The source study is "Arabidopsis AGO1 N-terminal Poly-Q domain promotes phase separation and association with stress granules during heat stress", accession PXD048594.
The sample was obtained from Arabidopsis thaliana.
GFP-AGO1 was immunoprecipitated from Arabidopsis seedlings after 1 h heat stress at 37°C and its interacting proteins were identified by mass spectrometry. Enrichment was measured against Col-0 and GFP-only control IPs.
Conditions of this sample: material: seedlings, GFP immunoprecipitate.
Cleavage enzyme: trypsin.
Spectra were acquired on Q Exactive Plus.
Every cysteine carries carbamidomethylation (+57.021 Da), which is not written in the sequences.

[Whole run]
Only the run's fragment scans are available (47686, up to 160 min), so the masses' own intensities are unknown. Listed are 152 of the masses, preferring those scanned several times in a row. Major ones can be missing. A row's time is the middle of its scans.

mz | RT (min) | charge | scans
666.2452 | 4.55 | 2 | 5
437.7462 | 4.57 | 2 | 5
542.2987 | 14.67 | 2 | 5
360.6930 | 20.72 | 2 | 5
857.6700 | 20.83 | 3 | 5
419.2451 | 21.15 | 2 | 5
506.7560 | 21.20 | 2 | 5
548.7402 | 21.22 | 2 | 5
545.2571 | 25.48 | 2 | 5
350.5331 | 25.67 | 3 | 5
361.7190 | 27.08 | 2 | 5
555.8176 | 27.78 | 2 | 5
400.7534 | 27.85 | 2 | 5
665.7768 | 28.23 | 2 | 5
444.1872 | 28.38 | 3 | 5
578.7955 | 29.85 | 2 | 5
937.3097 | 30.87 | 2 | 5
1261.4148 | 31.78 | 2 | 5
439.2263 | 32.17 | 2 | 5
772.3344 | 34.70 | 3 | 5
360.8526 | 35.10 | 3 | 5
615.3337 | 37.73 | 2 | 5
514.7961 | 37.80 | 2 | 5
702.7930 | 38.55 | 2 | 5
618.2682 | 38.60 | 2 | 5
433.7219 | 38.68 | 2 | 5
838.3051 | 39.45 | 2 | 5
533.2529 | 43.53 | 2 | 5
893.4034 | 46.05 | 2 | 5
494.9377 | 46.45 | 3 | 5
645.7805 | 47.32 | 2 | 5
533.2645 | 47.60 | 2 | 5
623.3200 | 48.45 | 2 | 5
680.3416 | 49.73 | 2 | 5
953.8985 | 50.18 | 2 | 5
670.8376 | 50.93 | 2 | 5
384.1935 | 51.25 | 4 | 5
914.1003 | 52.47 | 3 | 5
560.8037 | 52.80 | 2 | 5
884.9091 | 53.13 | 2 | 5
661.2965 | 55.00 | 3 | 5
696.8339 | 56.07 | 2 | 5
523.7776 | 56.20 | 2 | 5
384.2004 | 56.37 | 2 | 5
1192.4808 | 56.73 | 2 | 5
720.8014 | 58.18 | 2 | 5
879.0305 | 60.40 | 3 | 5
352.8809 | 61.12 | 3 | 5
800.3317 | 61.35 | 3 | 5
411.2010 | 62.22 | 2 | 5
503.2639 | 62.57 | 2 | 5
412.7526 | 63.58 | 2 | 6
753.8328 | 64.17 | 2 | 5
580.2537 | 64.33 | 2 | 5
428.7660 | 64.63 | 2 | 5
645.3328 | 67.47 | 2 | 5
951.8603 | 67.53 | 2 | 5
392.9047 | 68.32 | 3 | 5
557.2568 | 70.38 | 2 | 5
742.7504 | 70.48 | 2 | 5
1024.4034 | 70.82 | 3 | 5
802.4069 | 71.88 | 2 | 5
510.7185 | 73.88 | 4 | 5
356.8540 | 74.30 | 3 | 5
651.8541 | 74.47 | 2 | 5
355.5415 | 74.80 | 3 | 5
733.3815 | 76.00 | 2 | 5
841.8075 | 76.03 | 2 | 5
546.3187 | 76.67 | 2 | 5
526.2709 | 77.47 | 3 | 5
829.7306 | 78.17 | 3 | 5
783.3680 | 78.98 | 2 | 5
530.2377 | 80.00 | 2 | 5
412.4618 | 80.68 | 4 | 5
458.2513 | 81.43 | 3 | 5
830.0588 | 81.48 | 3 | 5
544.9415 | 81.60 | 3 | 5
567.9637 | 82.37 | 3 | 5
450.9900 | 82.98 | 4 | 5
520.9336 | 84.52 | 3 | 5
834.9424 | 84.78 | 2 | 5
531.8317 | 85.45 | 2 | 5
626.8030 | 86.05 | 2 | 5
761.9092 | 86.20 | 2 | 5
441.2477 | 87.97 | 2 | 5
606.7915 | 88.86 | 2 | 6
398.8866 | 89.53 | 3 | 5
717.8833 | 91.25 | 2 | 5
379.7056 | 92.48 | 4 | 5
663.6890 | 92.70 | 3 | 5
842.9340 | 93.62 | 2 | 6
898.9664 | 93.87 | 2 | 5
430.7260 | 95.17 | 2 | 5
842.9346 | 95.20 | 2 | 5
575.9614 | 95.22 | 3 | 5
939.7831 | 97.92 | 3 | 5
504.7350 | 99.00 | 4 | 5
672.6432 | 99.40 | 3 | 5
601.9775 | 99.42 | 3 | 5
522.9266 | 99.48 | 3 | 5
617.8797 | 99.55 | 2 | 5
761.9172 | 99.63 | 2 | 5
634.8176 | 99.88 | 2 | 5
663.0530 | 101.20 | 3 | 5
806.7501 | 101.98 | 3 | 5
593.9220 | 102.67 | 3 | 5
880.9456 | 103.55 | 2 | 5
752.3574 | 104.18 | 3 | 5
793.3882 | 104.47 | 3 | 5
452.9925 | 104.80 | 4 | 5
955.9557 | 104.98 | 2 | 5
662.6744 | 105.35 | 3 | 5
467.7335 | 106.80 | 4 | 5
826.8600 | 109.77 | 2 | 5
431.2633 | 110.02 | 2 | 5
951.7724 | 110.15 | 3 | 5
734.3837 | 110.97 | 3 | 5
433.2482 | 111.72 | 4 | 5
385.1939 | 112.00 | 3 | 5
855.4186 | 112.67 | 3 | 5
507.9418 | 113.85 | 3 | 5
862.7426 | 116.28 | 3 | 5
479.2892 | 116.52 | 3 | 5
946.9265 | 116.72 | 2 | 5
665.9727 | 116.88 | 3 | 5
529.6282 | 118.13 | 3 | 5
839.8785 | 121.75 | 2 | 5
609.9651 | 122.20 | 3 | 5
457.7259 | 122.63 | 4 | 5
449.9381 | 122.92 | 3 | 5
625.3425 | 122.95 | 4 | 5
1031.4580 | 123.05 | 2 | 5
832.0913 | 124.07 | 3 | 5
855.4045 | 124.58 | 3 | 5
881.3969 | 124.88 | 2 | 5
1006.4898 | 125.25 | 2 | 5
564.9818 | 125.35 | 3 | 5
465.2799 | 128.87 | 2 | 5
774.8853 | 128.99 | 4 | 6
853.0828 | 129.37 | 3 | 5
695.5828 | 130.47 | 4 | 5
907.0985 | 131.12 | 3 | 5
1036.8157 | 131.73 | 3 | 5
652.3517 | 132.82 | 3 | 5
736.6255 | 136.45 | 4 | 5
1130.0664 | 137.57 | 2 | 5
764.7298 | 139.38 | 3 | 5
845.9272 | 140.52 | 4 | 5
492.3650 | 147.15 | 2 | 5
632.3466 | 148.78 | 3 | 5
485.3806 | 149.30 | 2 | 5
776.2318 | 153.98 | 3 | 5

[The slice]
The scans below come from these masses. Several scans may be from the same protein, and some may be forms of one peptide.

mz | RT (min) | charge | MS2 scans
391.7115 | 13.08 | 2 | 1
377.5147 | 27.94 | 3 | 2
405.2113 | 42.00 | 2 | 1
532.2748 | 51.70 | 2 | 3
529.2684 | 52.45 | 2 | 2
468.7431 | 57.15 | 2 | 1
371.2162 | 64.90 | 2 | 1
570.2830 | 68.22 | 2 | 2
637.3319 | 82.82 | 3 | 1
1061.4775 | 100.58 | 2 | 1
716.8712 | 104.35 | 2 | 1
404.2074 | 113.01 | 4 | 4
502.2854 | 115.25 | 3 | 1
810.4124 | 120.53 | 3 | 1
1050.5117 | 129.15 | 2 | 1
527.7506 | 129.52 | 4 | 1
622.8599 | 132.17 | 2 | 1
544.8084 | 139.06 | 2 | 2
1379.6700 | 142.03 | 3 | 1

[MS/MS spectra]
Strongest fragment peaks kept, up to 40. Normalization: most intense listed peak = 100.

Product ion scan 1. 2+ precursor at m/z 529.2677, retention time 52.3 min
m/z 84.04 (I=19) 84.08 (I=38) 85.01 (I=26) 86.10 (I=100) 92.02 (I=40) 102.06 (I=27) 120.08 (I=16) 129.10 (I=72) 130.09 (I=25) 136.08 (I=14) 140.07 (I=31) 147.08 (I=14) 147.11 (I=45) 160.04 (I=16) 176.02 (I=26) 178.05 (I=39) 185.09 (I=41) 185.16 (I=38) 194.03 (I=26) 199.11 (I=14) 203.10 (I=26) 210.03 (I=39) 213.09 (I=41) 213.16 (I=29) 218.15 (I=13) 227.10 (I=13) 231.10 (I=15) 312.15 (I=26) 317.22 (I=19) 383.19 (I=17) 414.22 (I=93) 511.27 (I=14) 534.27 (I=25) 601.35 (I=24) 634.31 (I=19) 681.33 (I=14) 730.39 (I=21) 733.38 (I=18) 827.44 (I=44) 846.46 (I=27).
Peptide: ETPEAHVFK (0.98)
Source protein: 17.6 kDa class I heat shock protein 3 (HSP17.6C, P13853) (or a close relative)
Assignments:
147.11 y1
601.35 y5
730.39 y6
827.44 y7
414.22 y7^2+
231.10 b2
129.10 y1-H2O
130.09 y1-NH3
213.09 b2-H2O
102.06 a1
203.10 a2
534.27 int(PEAHV)
681.33 int(PEAHVF)
84.04 E-H2O immonium
84.08 K-NH3 immonium
120.08 F immonium

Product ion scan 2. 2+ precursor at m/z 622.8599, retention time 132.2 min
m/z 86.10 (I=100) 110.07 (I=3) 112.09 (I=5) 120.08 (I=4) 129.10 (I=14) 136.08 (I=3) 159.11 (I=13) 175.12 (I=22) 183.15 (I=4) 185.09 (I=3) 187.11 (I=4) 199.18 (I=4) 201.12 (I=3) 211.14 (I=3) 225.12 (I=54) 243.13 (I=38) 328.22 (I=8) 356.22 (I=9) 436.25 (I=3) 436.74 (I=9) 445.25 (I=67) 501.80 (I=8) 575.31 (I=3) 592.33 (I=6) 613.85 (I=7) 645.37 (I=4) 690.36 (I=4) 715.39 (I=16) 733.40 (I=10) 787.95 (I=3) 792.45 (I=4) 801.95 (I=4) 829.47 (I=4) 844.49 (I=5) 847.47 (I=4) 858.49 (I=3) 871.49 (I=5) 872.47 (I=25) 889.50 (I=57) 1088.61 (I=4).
Peptide: [+42.0106]-SLIPSIFGGRR (0.99)
Source protein: 17.6 kDa class I heat shock protein 3 (HSP17.6C, P13853) (or a close relative)
Assignments:
175.12 y1
592.33 y5
792.45 y7
889.50 y8
445.25 y8^2+
501.80 y9^2+
243.13 b2
356.22 b3
575.31 y5-NH3
871.49 y8-H2O
872.47 y8-NH3
436.25 y8-H2O^2+
436.74 y8-NH3^2+
225.12 b2-H2O
328.22 a3
613.85 parent-H2O^2+
183.15 int(IP-CO)
185.09 int(PS)
201.12 int(SI)
211.14 int(IP)
86.10 L/I immonium
112.09 R-NH3 immonium
120.08 F immonium

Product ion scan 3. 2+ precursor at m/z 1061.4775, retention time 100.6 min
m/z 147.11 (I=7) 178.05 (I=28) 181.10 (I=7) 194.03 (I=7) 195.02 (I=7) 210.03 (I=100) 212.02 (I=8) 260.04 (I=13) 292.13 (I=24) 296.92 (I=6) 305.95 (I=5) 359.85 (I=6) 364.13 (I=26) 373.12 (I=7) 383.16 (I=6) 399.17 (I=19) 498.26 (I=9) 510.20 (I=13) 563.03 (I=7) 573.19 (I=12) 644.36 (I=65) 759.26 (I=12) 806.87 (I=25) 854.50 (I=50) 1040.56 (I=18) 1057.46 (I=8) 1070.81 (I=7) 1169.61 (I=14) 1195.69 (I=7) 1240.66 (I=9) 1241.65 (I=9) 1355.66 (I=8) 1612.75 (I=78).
Peptide: MSYQPCDAEGEPLPGTELK (0.90)
Source protein: Oxysterol-binding protein-related protein 3C (ORP3C, Q93Y40)
Assignments:
147.11 y1
644.36 y6
854.50 y8
1040.56 y10
1169.61 y11
1240.66 y12
1355.66 y13
1612.75 y15
806.87 y15^2+
510.20 b4
364.13 b3-H2O
292.13 int(YQ)
373.12 int(PCD)
498.26 int(PGTEL)
573.19 int(PCDAE)

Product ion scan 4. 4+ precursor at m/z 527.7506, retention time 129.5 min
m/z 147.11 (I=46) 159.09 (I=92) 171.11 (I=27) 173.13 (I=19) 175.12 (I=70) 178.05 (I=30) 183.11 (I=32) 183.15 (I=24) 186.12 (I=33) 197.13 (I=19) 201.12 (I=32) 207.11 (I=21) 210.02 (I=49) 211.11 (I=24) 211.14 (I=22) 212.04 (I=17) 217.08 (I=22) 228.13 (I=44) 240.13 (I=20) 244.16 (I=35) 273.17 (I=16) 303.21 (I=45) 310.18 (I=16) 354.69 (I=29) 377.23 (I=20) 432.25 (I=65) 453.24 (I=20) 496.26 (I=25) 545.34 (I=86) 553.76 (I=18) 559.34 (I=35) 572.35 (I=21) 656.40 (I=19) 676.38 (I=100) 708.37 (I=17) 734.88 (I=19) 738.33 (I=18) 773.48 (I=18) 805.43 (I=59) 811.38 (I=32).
Peptide: LNVCKEEEDWEMIEKR (0.99)
Source protein: Probable NADH dehydrogenase [ubiquinone] 1 alpha subcomplex subunit 5, mitochondrial (At5g52840, Q9FLX7)
Assignments:
175.12 y1
303.21 y2
432.25 y3
545.34 y4
273.17 y4^2+
676.38 y5
805.43 y6
496.26 y7^2+
553.76 y8^2+
811.38 y12^2+
228.13 b2
738.33 y11-H2O^2+
211.11 b2-NH3
310.18 b3-NH3
159.09 W immonium

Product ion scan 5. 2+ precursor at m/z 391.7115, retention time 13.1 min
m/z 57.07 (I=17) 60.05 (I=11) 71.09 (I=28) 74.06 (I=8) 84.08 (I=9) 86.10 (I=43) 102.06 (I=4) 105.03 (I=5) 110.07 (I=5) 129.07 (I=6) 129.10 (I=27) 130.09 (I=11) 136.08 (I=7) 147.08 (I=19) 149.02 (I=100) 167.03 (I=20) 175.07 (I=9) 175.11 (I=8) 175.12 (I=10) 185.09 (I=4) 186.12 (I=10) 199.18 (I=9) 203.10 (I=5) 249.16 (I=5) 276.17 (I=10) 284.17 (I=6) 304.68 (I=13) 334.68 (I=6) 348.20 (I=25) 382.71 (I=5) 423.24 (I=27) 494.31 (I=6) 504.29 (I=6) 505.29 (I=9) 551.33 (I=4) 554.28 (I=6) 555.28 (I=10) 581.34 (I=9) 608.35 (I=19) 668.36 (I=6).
Peptide: SSGKFTR (0.99)
Source protein: 17.6 kDa class I heat shock protein 3 (HSP17.6C, P13853)
Assignments:
175.12 y1
276.17 y2
423.24 y3
551.33 y4
608.35 y5
304.68 y5^2+
348.20 y6^2+
175.07 b2
60.05 a1
147.08 a2
382.71 parent-H2O^2+
74.06 T immonium
84.08 K-NH3 immonium

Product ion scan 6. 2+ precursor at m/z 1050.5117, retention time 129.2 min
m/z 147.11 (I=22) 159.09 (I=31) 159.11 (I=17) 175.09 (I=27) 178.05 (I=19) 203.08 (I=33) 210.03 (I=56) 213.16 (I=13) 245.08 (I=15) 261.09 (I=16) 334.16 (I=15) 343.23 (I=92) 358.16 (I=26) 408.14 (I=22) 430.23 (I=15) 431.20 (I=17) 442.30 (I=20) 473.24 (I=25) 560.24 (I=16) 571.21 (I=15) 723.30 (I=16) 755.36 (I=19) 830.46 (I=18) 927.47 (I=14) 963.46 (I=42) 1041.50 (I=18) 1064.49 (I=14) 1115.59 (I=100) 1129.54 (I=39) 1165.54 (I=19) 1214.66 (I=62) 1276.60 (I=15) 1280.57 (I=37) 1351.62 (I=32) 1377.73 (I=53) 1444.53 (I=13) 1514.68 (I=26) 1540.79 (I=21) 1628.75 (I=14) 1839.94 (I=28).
Peptide: AMLDEYYVGDIDTATVPVK (0.99)
Source protein: Cytochrome B5 isoform D (CYTB5-D, Q9ZWT2)
Assignments:
147.11 y1
343.23 y3
442.30 y4
830.46 y8
1115.59 y11
1214.66 y12
1377.73 y13
1540.79 y14
203.08 b2
431.20 b4
560.24 b5
723.30 b6
175.09 a2
1041.50 parent-H2O^2+
245.08 int(DE)
358.16 int(LDE)
408.14 int(DEY)

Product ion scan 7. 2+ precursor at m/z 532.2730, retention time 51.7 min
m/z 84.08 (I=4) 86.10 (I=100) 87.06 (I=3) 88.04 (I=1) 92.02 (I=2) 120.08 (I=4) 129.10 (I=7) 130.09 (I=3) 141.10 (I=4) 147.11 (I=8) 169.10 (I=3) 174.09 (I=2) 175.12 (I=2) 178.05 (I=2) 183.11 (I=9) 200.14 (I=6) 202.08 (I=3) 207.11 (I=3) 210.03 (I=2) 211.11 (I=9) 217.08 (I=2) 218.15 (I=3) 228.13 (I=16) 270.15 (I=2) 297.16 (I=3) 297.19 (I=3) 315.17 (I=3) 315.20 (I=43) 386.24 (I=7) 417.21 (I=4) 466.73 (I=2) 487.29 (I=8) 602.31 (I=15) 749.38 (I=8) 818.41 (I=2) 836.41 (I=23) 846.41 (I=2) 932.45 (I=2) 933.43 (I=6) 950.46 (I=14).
Peptide: INSFDTAPAK (0.99)
Source protein: Oxysterol-binding protein-related protein 3C (ORP3C, Q93Y40)
Assignments:
147.11 y1
218.15 y2
315.20 y3
386.24 y4
487.29 y5
602.31 y6
749.38 y7
836.41 y8
950.46 y9
228.13 b2
315.17 b3
129.10 y1-H2O
130.09 y1-NH3
297.19 y3-H2O
818.41 y8-H2O
932.45 y9-H2O
933.43 y9-NH3
466.73 y9-H2O^2+
211.11 b2-NH3
297.16 b3-H2O
200.14 a2
141.10 int(AP-CO)
169.10 int(AP)
174.09 int(NS-CO)
202.08 int(NS)
217.08 int(DT)
270.15 int(TAP)
84.08 K-NH3 immonium
86.10 L/I immonium
87.06 N immonium
88.04 D immonium
120.08 F immonium

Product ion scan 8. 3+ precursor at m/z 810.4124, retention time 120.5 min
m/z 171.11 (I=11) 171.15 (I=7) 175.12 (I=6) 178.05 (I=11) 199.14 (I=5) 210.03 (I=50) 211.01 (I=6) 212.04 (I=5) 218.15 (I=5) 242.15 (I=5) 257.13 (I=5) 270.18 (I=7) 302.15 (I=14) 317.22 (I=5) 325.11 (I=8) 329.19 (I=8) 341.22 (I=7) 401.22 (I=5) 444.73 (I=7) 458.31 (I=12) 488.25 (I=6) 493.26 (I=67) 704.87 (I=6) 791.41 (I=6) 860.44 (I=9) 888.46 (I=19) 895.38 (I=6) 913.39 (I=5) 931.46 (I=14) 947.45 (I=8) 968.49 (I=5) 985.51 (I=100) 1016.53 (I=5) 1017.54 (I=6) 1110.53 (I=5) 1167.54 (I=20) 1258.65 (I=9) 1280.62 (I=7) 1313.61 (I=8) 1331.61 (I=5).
Peptide: AVMVSGKEEPESSLPPSMDGLLR (0.90)
Source protein: Flowering locus K homology domain (FLK, Q9SR13)
Assignments:
175.12 y1
458.31 y4
791.41 y7
888.46 y8
444.73 y8^2+
985.51 y9
493.26 y9^2+
171.11 b2
302.15 b3
401.22 b4
488.25 b5
931.46 b9
1331.61 b13
968.49 y9-NH3
1313.61 b13-H2O

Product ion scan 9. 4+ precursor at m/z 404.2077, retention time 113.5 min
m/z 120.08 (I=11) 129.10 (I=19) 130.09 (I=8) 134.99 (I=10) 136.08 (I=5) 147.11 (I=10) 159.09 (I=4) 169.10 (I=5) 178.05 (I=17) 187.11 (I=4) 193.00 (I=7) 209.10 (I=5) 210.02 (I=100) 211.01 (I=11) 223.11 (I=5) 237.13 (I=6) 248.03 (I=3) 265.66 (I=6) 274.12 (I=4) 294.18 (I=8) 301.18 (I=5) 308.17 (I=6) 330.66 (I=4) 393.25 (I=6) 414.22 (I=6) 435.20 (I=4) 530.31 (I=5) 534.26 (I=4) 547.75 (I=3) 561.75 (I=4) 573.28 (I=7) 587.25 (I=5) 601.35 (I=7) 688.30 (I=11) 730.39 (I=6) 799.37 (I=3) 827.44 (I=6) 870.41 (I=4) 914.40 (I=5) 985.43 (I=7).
Against scan 1, this peptide measures about 556.28 Da heavier. The peaks in common include that scan's y1, y5, y6, y7 and y7^2+.
Peptide: VDWRETPEAHVFK (0.99)
Source protein: 17.6 kDa class I heat shock protein 3 (HSP17.6C, P13853) (or a close relative)
Assignments:
147.11 y1
294.18 y2
393.25 y3
530.31 y4
265.66 y4^2+
601.35 y5
301.18 y5^2+
730.39 y6
827.44 y7
414.22 y7^2+
129.10 y1-H2O
130.09 y1-NH3
187.11 a2
308.17 int(AHV)
435.20 int(PEAH)
534.26 int(PEAHV)
573.28 int(WRET)
587.25 int(DWRE)
120.08 F immonium
159.09 W immonium

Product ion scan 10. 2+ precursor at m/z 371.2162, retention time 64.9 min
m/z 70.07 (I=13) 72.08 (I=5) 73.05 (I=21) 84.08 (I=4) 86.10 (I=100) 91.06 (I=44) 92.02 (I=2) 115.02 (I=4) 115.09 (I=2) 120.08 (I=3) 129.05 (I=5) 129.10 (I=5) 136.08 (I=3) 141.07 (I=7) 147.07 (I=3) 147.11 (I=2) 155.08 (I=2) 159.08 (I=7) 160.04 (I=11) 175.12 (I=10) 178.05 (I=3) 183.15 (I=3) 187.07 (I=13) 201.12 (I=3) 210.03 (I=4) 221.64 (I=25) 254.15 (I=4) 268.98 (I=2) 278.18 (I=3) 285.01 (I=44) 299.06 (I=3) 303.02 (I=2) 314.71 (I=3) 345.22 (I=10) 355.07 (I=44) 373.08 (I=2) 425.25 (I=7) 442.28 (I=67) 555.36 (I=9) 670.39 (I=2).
Peptide: ADLPGLR (0.99)
Source protein: 17.6 kDa class I heat shock protein 3 (HSP17.6C, P13853)
Assignments:
175.12 y1
345.22 y3
442.28 y4
221.64 y4^2+
555.36 y5
278.18 y5^2+
670.39 y6
187.07 b2
425.25 y4-NH3
159.08 a2
155.08 int(PG)
70.07 P immonium
86.10 L/I immonium

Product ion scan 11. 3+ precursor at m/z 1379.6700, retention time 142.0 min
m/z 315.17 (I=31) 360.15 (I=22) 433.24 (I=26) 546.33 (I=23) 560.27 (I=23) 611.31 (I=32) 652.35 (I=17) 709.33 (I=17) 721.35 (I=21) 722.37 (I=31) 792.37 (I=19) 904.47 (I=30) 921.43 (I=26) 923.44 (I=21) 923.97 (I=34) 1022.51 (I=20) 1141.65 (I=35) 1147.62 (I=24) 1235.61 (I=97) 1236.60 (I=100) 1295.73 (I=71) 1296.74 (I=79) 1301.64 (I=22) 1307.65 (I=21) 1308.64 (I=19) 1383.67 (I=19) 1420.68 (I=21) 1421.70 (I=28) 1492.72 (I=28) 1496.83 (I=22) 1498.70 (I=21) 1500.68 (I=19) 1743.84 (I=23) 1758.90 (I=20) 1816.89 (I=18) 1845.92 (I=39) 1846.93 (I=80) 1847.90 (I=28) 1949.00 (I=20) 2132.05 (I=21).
Peptide: TNVFDPFSLDVFDPFEGFLTPSGLANAPAMDVAAFTNAK selected as M+3 (0.40); alternatively TNVFDPFSLDVFDPFEGFLTPSGLAN[+0.9840]APAMDVAAFTNAK selected as M+2 (0.20); alternatively another sequence or form (0.40)
Source protein: 17.6 kDa class I heat shock protein 3 (HSP17.6C, P13853), if the peptide is right
Assignments for the leading candidate:
433.24 y4
722.37 y7
1420.68 y14
1845.92 y19
315.17 b3
1235.61 b11
1846.93 y19 iso1

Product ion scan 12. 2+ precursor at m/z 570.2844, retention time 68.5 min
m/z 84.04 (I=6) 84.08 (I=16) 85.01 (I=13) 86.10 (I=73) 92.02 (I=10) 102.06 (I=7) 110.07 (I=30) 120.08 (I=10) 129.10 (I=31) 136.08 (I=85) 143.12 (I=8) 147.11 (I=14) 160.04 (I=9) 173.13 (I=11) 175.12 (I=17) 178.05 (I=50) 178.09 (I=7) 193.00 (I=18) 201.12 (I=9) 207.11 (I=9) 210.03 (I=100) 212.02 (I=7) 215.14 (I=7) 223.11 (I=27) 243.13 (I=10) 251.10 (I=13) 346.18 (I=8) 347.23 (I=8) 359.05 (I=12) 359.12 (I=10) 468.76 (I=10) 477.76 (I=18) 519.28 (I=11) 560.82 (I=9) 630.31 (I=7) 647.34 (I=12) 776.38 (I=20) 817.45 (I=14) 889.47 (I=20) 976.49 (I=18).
Peptide: YSLEQGDLSK (0.99)
Source protein: Oxysterol-binding protein-related protein 3C (ORP3C, Q93Y40)
Assignments:
147.11 y1
347.23 y3
519.28 y5
647.34 y6
776.38 y7
889.47 y8
976.49 y9
251.10 b2
129.10 y1-H2O
630.31 y6-NH3
346.18 b3-H2O
223.11 a2
173.13 int(SL-CO)
201.12 int(SL)
215.14 int(LE-CO)
243.13 int(LE)
84.04 E-H2O immonium
84.08 K-NH3 immonium
86.10 L/I immonium
102.06 E immonium
136.08 Y immonium

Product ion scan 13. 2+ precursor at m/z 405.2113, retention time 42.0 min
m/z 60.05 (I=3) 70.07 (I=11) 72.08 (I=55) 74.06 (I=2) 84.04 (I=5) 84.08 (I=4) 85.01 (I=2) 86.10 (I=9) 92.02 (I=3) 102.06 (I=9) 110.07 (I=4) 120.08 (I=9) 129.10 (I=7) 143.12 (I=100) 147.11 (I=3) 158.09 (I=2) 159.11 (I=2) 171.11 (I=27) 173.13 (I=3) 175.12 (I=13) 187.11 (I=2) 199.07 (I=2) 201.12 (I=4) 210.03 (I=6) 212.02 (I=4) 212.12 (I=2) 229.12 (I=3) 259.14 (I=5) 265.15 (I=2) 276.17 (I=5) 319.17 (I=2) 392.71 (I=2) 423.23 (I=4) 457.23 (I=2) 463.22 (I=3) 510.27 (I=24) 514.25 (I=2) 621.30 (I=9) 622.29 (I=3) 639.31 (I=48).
Peptide: AVESFTR (0.99)
Source protein: Probable NADH dehydrogenase [ubiquinone] 1 alpha subcomplex subunit 5, mitochondrial (At5g52840, Q9FLX7)
Assignments:
175.12 y1
276.17 y2
423.23 y3
510.27 y4
639.31 y5
171.11 b2
158.09 y1-NH3
259.14 y2-NH3
621.30 y5-H2O
143.12 a2
201.12 int(VE-CO)
229.12 int(VE)
60.05 S immonium
72.08 V immonium
74.06 T immonium
84.04 E-H2O immonium
102.06 E immonium
120.08 F immonium

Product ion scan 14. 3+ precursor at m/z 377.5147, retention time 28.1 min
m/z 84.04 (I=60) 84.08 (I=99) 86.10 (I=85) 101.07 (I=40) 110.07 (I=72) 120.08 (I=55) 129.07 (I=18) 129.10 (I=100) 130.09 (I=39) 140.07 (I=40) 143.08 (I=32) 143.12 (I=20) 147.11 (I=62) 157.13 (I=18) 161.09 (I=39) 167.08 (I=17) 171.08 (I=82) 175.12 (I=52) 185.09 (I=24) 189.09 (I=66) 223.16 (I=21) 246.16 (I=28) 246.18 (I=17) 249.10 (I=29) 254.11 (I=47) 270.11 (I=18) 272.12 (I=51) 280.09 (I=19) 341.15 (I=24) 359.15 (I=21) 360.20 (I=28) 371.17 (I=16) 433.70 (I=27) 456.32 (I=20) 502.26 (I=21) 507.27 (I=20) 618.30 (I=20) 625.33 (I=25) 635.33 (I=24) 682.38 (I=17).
Peptide: ETQHQFNAR (0.99)
Source protein: Ubiquitin C-terminal hydrolase 12 (UBP12, Q9FPT1) (or a close relative)
Assignments:
175.12 y1
246.16 y2
360.20 y3
507.27 y4
635.33 y5
359.15 b3
618.30 y5-NH3
341.15 b3-H2O
84.04 E-H2O immonium
101.07 Q immonium
110.07 H immonium
120.08 F immonium

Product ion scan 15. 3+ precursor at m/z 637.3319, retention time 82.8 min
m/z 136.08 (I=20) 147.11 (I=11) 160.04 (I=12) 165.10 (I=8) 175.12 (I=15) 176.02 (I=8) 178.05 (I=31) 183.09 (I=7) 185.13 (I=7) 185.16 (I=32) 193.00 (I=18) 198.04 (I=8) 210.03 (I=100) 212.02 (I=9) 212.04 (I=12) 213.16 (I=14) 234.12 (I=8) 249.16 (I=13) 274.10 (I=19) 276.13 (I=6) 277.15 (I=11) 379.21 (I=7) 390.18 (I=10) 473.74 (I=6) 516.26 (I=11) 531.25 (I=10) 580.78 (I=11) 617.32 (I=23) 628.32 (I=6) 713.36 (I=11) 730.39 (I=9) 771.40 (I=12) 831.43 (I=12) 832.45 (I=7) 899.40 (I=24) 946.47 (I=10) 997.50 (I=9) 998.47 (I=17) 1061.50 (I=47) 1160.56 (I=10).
Peptide: unassigned
Part of the spectrum fits: IVDDTITHFGR, 2+, precursor 637.33. Ions: y1 175.12, b2 213.16, y3 379.21, y5 617.32, y6 730.39, y8 946.47, y9 1061.50

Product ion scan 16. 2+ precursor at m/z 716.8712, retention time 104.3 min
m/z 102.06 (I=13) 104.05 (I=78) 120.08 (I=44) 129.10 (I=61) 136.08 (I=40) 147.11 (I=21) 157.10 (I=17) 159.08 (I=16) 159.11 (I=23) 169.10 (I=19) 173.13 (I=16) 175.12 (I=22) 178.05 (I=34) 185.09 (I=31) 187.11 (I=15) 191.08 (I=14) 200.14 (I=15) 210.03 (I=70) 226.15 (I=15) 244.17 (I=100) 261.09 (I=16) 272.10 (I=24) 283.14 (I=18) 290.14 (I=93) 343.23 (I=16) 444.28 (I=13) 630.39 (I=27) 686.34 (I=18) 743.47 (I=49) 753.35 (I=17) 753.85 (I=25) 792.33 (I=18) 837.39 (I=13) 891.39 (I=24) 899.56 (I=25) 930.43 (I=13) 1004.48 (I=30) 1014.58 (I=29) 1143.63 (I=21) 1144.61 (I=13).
Peptide: ASMEN[+0.9840]GVLSVTVPK (0.99)
Source protein: 17.6 kDa class I heat shock protein 3 (HSP17.6C, P13853) (or a close relative)
Assignments:
147.11 y1
244.17 y2
343.23 y3
444.28 y4
630.39 y6
743.47 y7
899.56 y9
1014.58 y10
1143.63 y11
159.08 b2
129.10 y1-H2O
226.15 y2-H2O
272.10 b3-H2O
102.06 E immonium
104.05 M immonium

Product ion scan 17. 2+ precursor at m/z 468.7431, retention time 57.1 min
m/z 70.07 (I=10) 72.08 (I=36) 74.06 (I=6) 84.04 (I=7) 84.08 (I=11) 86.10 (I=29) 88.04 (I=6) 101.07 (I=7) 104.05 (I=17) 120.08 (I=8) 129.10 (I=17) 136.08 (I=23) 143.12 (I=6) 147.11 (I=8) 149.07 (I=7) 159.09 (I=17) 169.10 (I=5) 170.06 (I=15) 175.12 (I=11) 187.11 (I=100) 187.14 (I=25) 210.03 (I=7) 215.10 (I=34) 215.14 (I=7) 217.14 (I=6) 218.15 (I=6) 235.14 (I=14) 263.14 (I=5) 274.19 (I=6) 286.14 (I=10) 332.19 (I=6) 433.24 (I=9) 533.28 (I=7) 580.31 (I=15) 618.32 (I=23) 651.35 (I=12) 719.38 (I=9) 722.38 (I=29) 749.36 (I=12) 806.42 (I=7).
Peptide: DVAAFTNAK (0.99)
Source protein: 17.6 kDa class I heat shock protein 3 (HSP17.6C, P13853) (or a close relative)
Assignments:
147.11 y1
218.15 y2
332.19 y3
433.24 y4
580.31 y5
651.35 y6
722.38 y7
215.10 b2
286.14 b3
129.10 y1-H2O
88.04 a1
187.11 a2
72.08 V immonium
74.06 T immonium
84.08 K-NH3 immonium
120.08 F immonium

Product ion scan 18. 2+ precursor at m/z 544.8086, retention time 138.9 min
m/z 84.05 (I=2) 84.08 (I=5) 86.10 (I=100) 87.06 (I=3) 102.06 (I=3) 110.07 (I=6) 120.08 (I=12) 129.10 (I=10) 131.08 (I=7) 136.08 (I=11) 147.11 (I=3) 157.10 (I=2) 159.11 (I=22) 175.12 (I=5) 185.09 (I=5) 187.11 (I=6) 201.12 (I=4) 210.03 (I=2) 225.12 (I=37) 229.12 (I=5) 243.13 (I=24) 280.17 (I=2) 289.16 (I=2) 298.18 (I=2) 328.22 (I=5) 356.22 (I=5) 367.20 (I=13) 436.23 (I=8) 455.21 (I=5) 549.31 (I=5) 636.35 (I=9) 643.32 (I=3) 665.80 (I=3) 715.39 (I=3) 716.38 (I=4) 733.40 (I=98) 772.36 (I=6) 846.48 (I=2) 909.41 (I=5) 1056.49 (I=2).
Relative to scan 2, this peptide measures about 156.10 Da lighter. The peaks in common include scan 2's b2, b3 and y1. Moved by the same mass, divided by the ion's charge: scan 2's y5 to 436.23 (y4 here), y7 to 636.35 (y6 here), y8 to 733.40 (y7 here), y8^2+ to 367.20 (y7^2+ here).
Peptide: [+42.0106]-SLIPSIFGGR (0.99)
Source protein: 17.6 kDa class I heat shock protein 3 (HSP17.6C, P13853) (or a close relative)
Assignments:
175.12 y1
289.16 y3
436.23 y4
549.31 y5
636.35 y6
733.40 y7
367.20 y7^2+
846.48 y8
243.13 b2
356.22 b3
715.39 y7-H2O
716.38 y7-NH3
225.12 b2-H2O
102.06 a1
328.22 a3
157.10 int(PS-CO)
185.09 int(PS)
201.12 int(SI)
280.17 int(IPS-H2O)
298.18 int(IPS)
86.10 L/I immonium
120.08 F immonium
Further peaks fit a co-eluting peptide: SVVEYFHETYGFR, 3+, precursor 545.26. Ions: b2 187.11, y5 643.32, y6 772.36, y7 909.41, y8 1056.49

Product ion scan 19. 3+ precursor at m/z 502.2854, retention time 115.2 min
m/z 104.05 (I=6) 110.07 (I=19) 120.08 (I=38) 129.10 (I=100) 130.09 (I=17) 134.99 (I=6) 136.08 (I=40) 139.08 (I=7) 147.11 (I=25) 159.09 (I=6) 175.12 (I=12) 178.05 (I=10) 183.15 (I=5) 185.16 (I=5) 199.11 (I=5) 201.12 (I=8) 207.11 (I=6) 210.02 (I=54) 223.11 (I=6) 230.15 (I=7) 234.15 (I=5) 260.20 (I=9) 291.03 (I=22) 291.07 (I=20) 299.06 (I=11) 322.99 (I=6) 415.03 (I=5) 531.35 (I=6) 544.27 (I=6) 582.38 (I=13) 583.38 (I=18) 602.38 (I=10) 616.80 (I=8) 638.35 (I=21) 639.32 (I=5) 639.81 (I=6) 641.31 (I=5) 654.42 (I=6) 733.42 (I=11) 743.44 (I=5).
Peptide: TKADIDKMATGLIK (0.90)
Source protein: Elongation factor G, chloroplastic (CPEFG, Q9SI75)
Assignments:
147.11 y1
260.20 y2
531.35 y5
602.38 y6
733.42 y7
638.35 y12^2+
230.15 b2
129.10 y1-H2O
130.09 y1-NH3
104.05 M immonium

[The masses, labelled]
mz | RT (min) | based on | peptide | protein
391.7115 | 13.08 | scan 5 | SSGKFTR | HSP17.6C
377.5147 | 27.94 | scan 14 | ETQHQFNAR | UBP12 (or a close relative)
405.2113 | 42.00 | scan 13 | AVESFTR | At5g52840
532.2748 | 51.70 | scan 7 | INSFDTAPAK | ORP3C
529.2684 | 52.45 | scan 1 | ETPEAHVFK | HSP17.6C (or a close relative)
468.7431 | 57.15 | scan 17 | DVAAFTNAK | HSP17.6C (or a close relative)
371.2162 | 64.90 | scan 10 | ADLPGLR | HSP17.6C
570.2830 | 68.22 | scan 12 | YSLEQGDLSK | ORP3C
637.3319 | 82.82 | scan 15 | unlabelled | -
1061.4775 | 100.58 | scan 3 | MSYQPCDAEGEPLPGTELK | ORP3C
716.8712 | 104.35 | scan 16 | ASMEN[+0.9840]GVLSVTVPK | HSP17.6C (or a close relative)
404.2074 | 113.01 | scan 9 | VDWRETPEAHVFK | HSP17.6C (or a close relative)
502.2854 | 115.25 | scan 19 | TKADIDKMATGLIK | CPEFG
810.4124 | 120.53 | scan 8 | AVMVSGKEEPESSLPPSMDGLLR | FLK
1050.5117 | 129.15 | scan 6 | AMLDEYYVGDIDTATVPVK | CYTB5-D
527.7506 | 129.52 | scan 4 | LNVCKEEEDWEMIEKR | At5g52840
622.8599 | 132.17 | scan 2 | [+42.0106]-SLIPSIFGGRR | HSP17.6C (or a close relative)
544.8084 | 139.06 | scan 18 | [+42.0106]-SLIPSIFGGR | HSP17.6C (or a close relative)
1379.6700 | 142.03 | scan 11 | TNVFDPFSLDVFDPFEGFLTPSGLANAPAMDVAAFTNAK selected as M+3 (only a guess) | HSP17.6C, if the peptide is right

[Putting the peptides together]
- Scans 1, 2, 5, 9, 10, 16, 17 and 18: 8 peptides of 17.6 kDa class I heat shock protein 3 (HSP17.6C, P13853). These scans cover residues 2-12, 43-71, 108-114 and 129-142 of its 157 residues. 6 of the peptides could also come from a close relative. Scan 11 may belong here too.
- Scans 3, 7 and 12: 3 peptides of Oxysterol-binding protein-related protein 3C (ORP3C, Q93Y40). These scans cover residues 296-314, 337-346 and 359-368 of its 457 residues.
- Scans 4 and 13: 2 peptides of Probable NADH dehydrogenase [ubiquinone] 1 alpha subcomplex subunit 5, mitochondrial (At5g52840, Q9FLX7). These scans cover residues 56-62 and 65-80 of its 169 residues.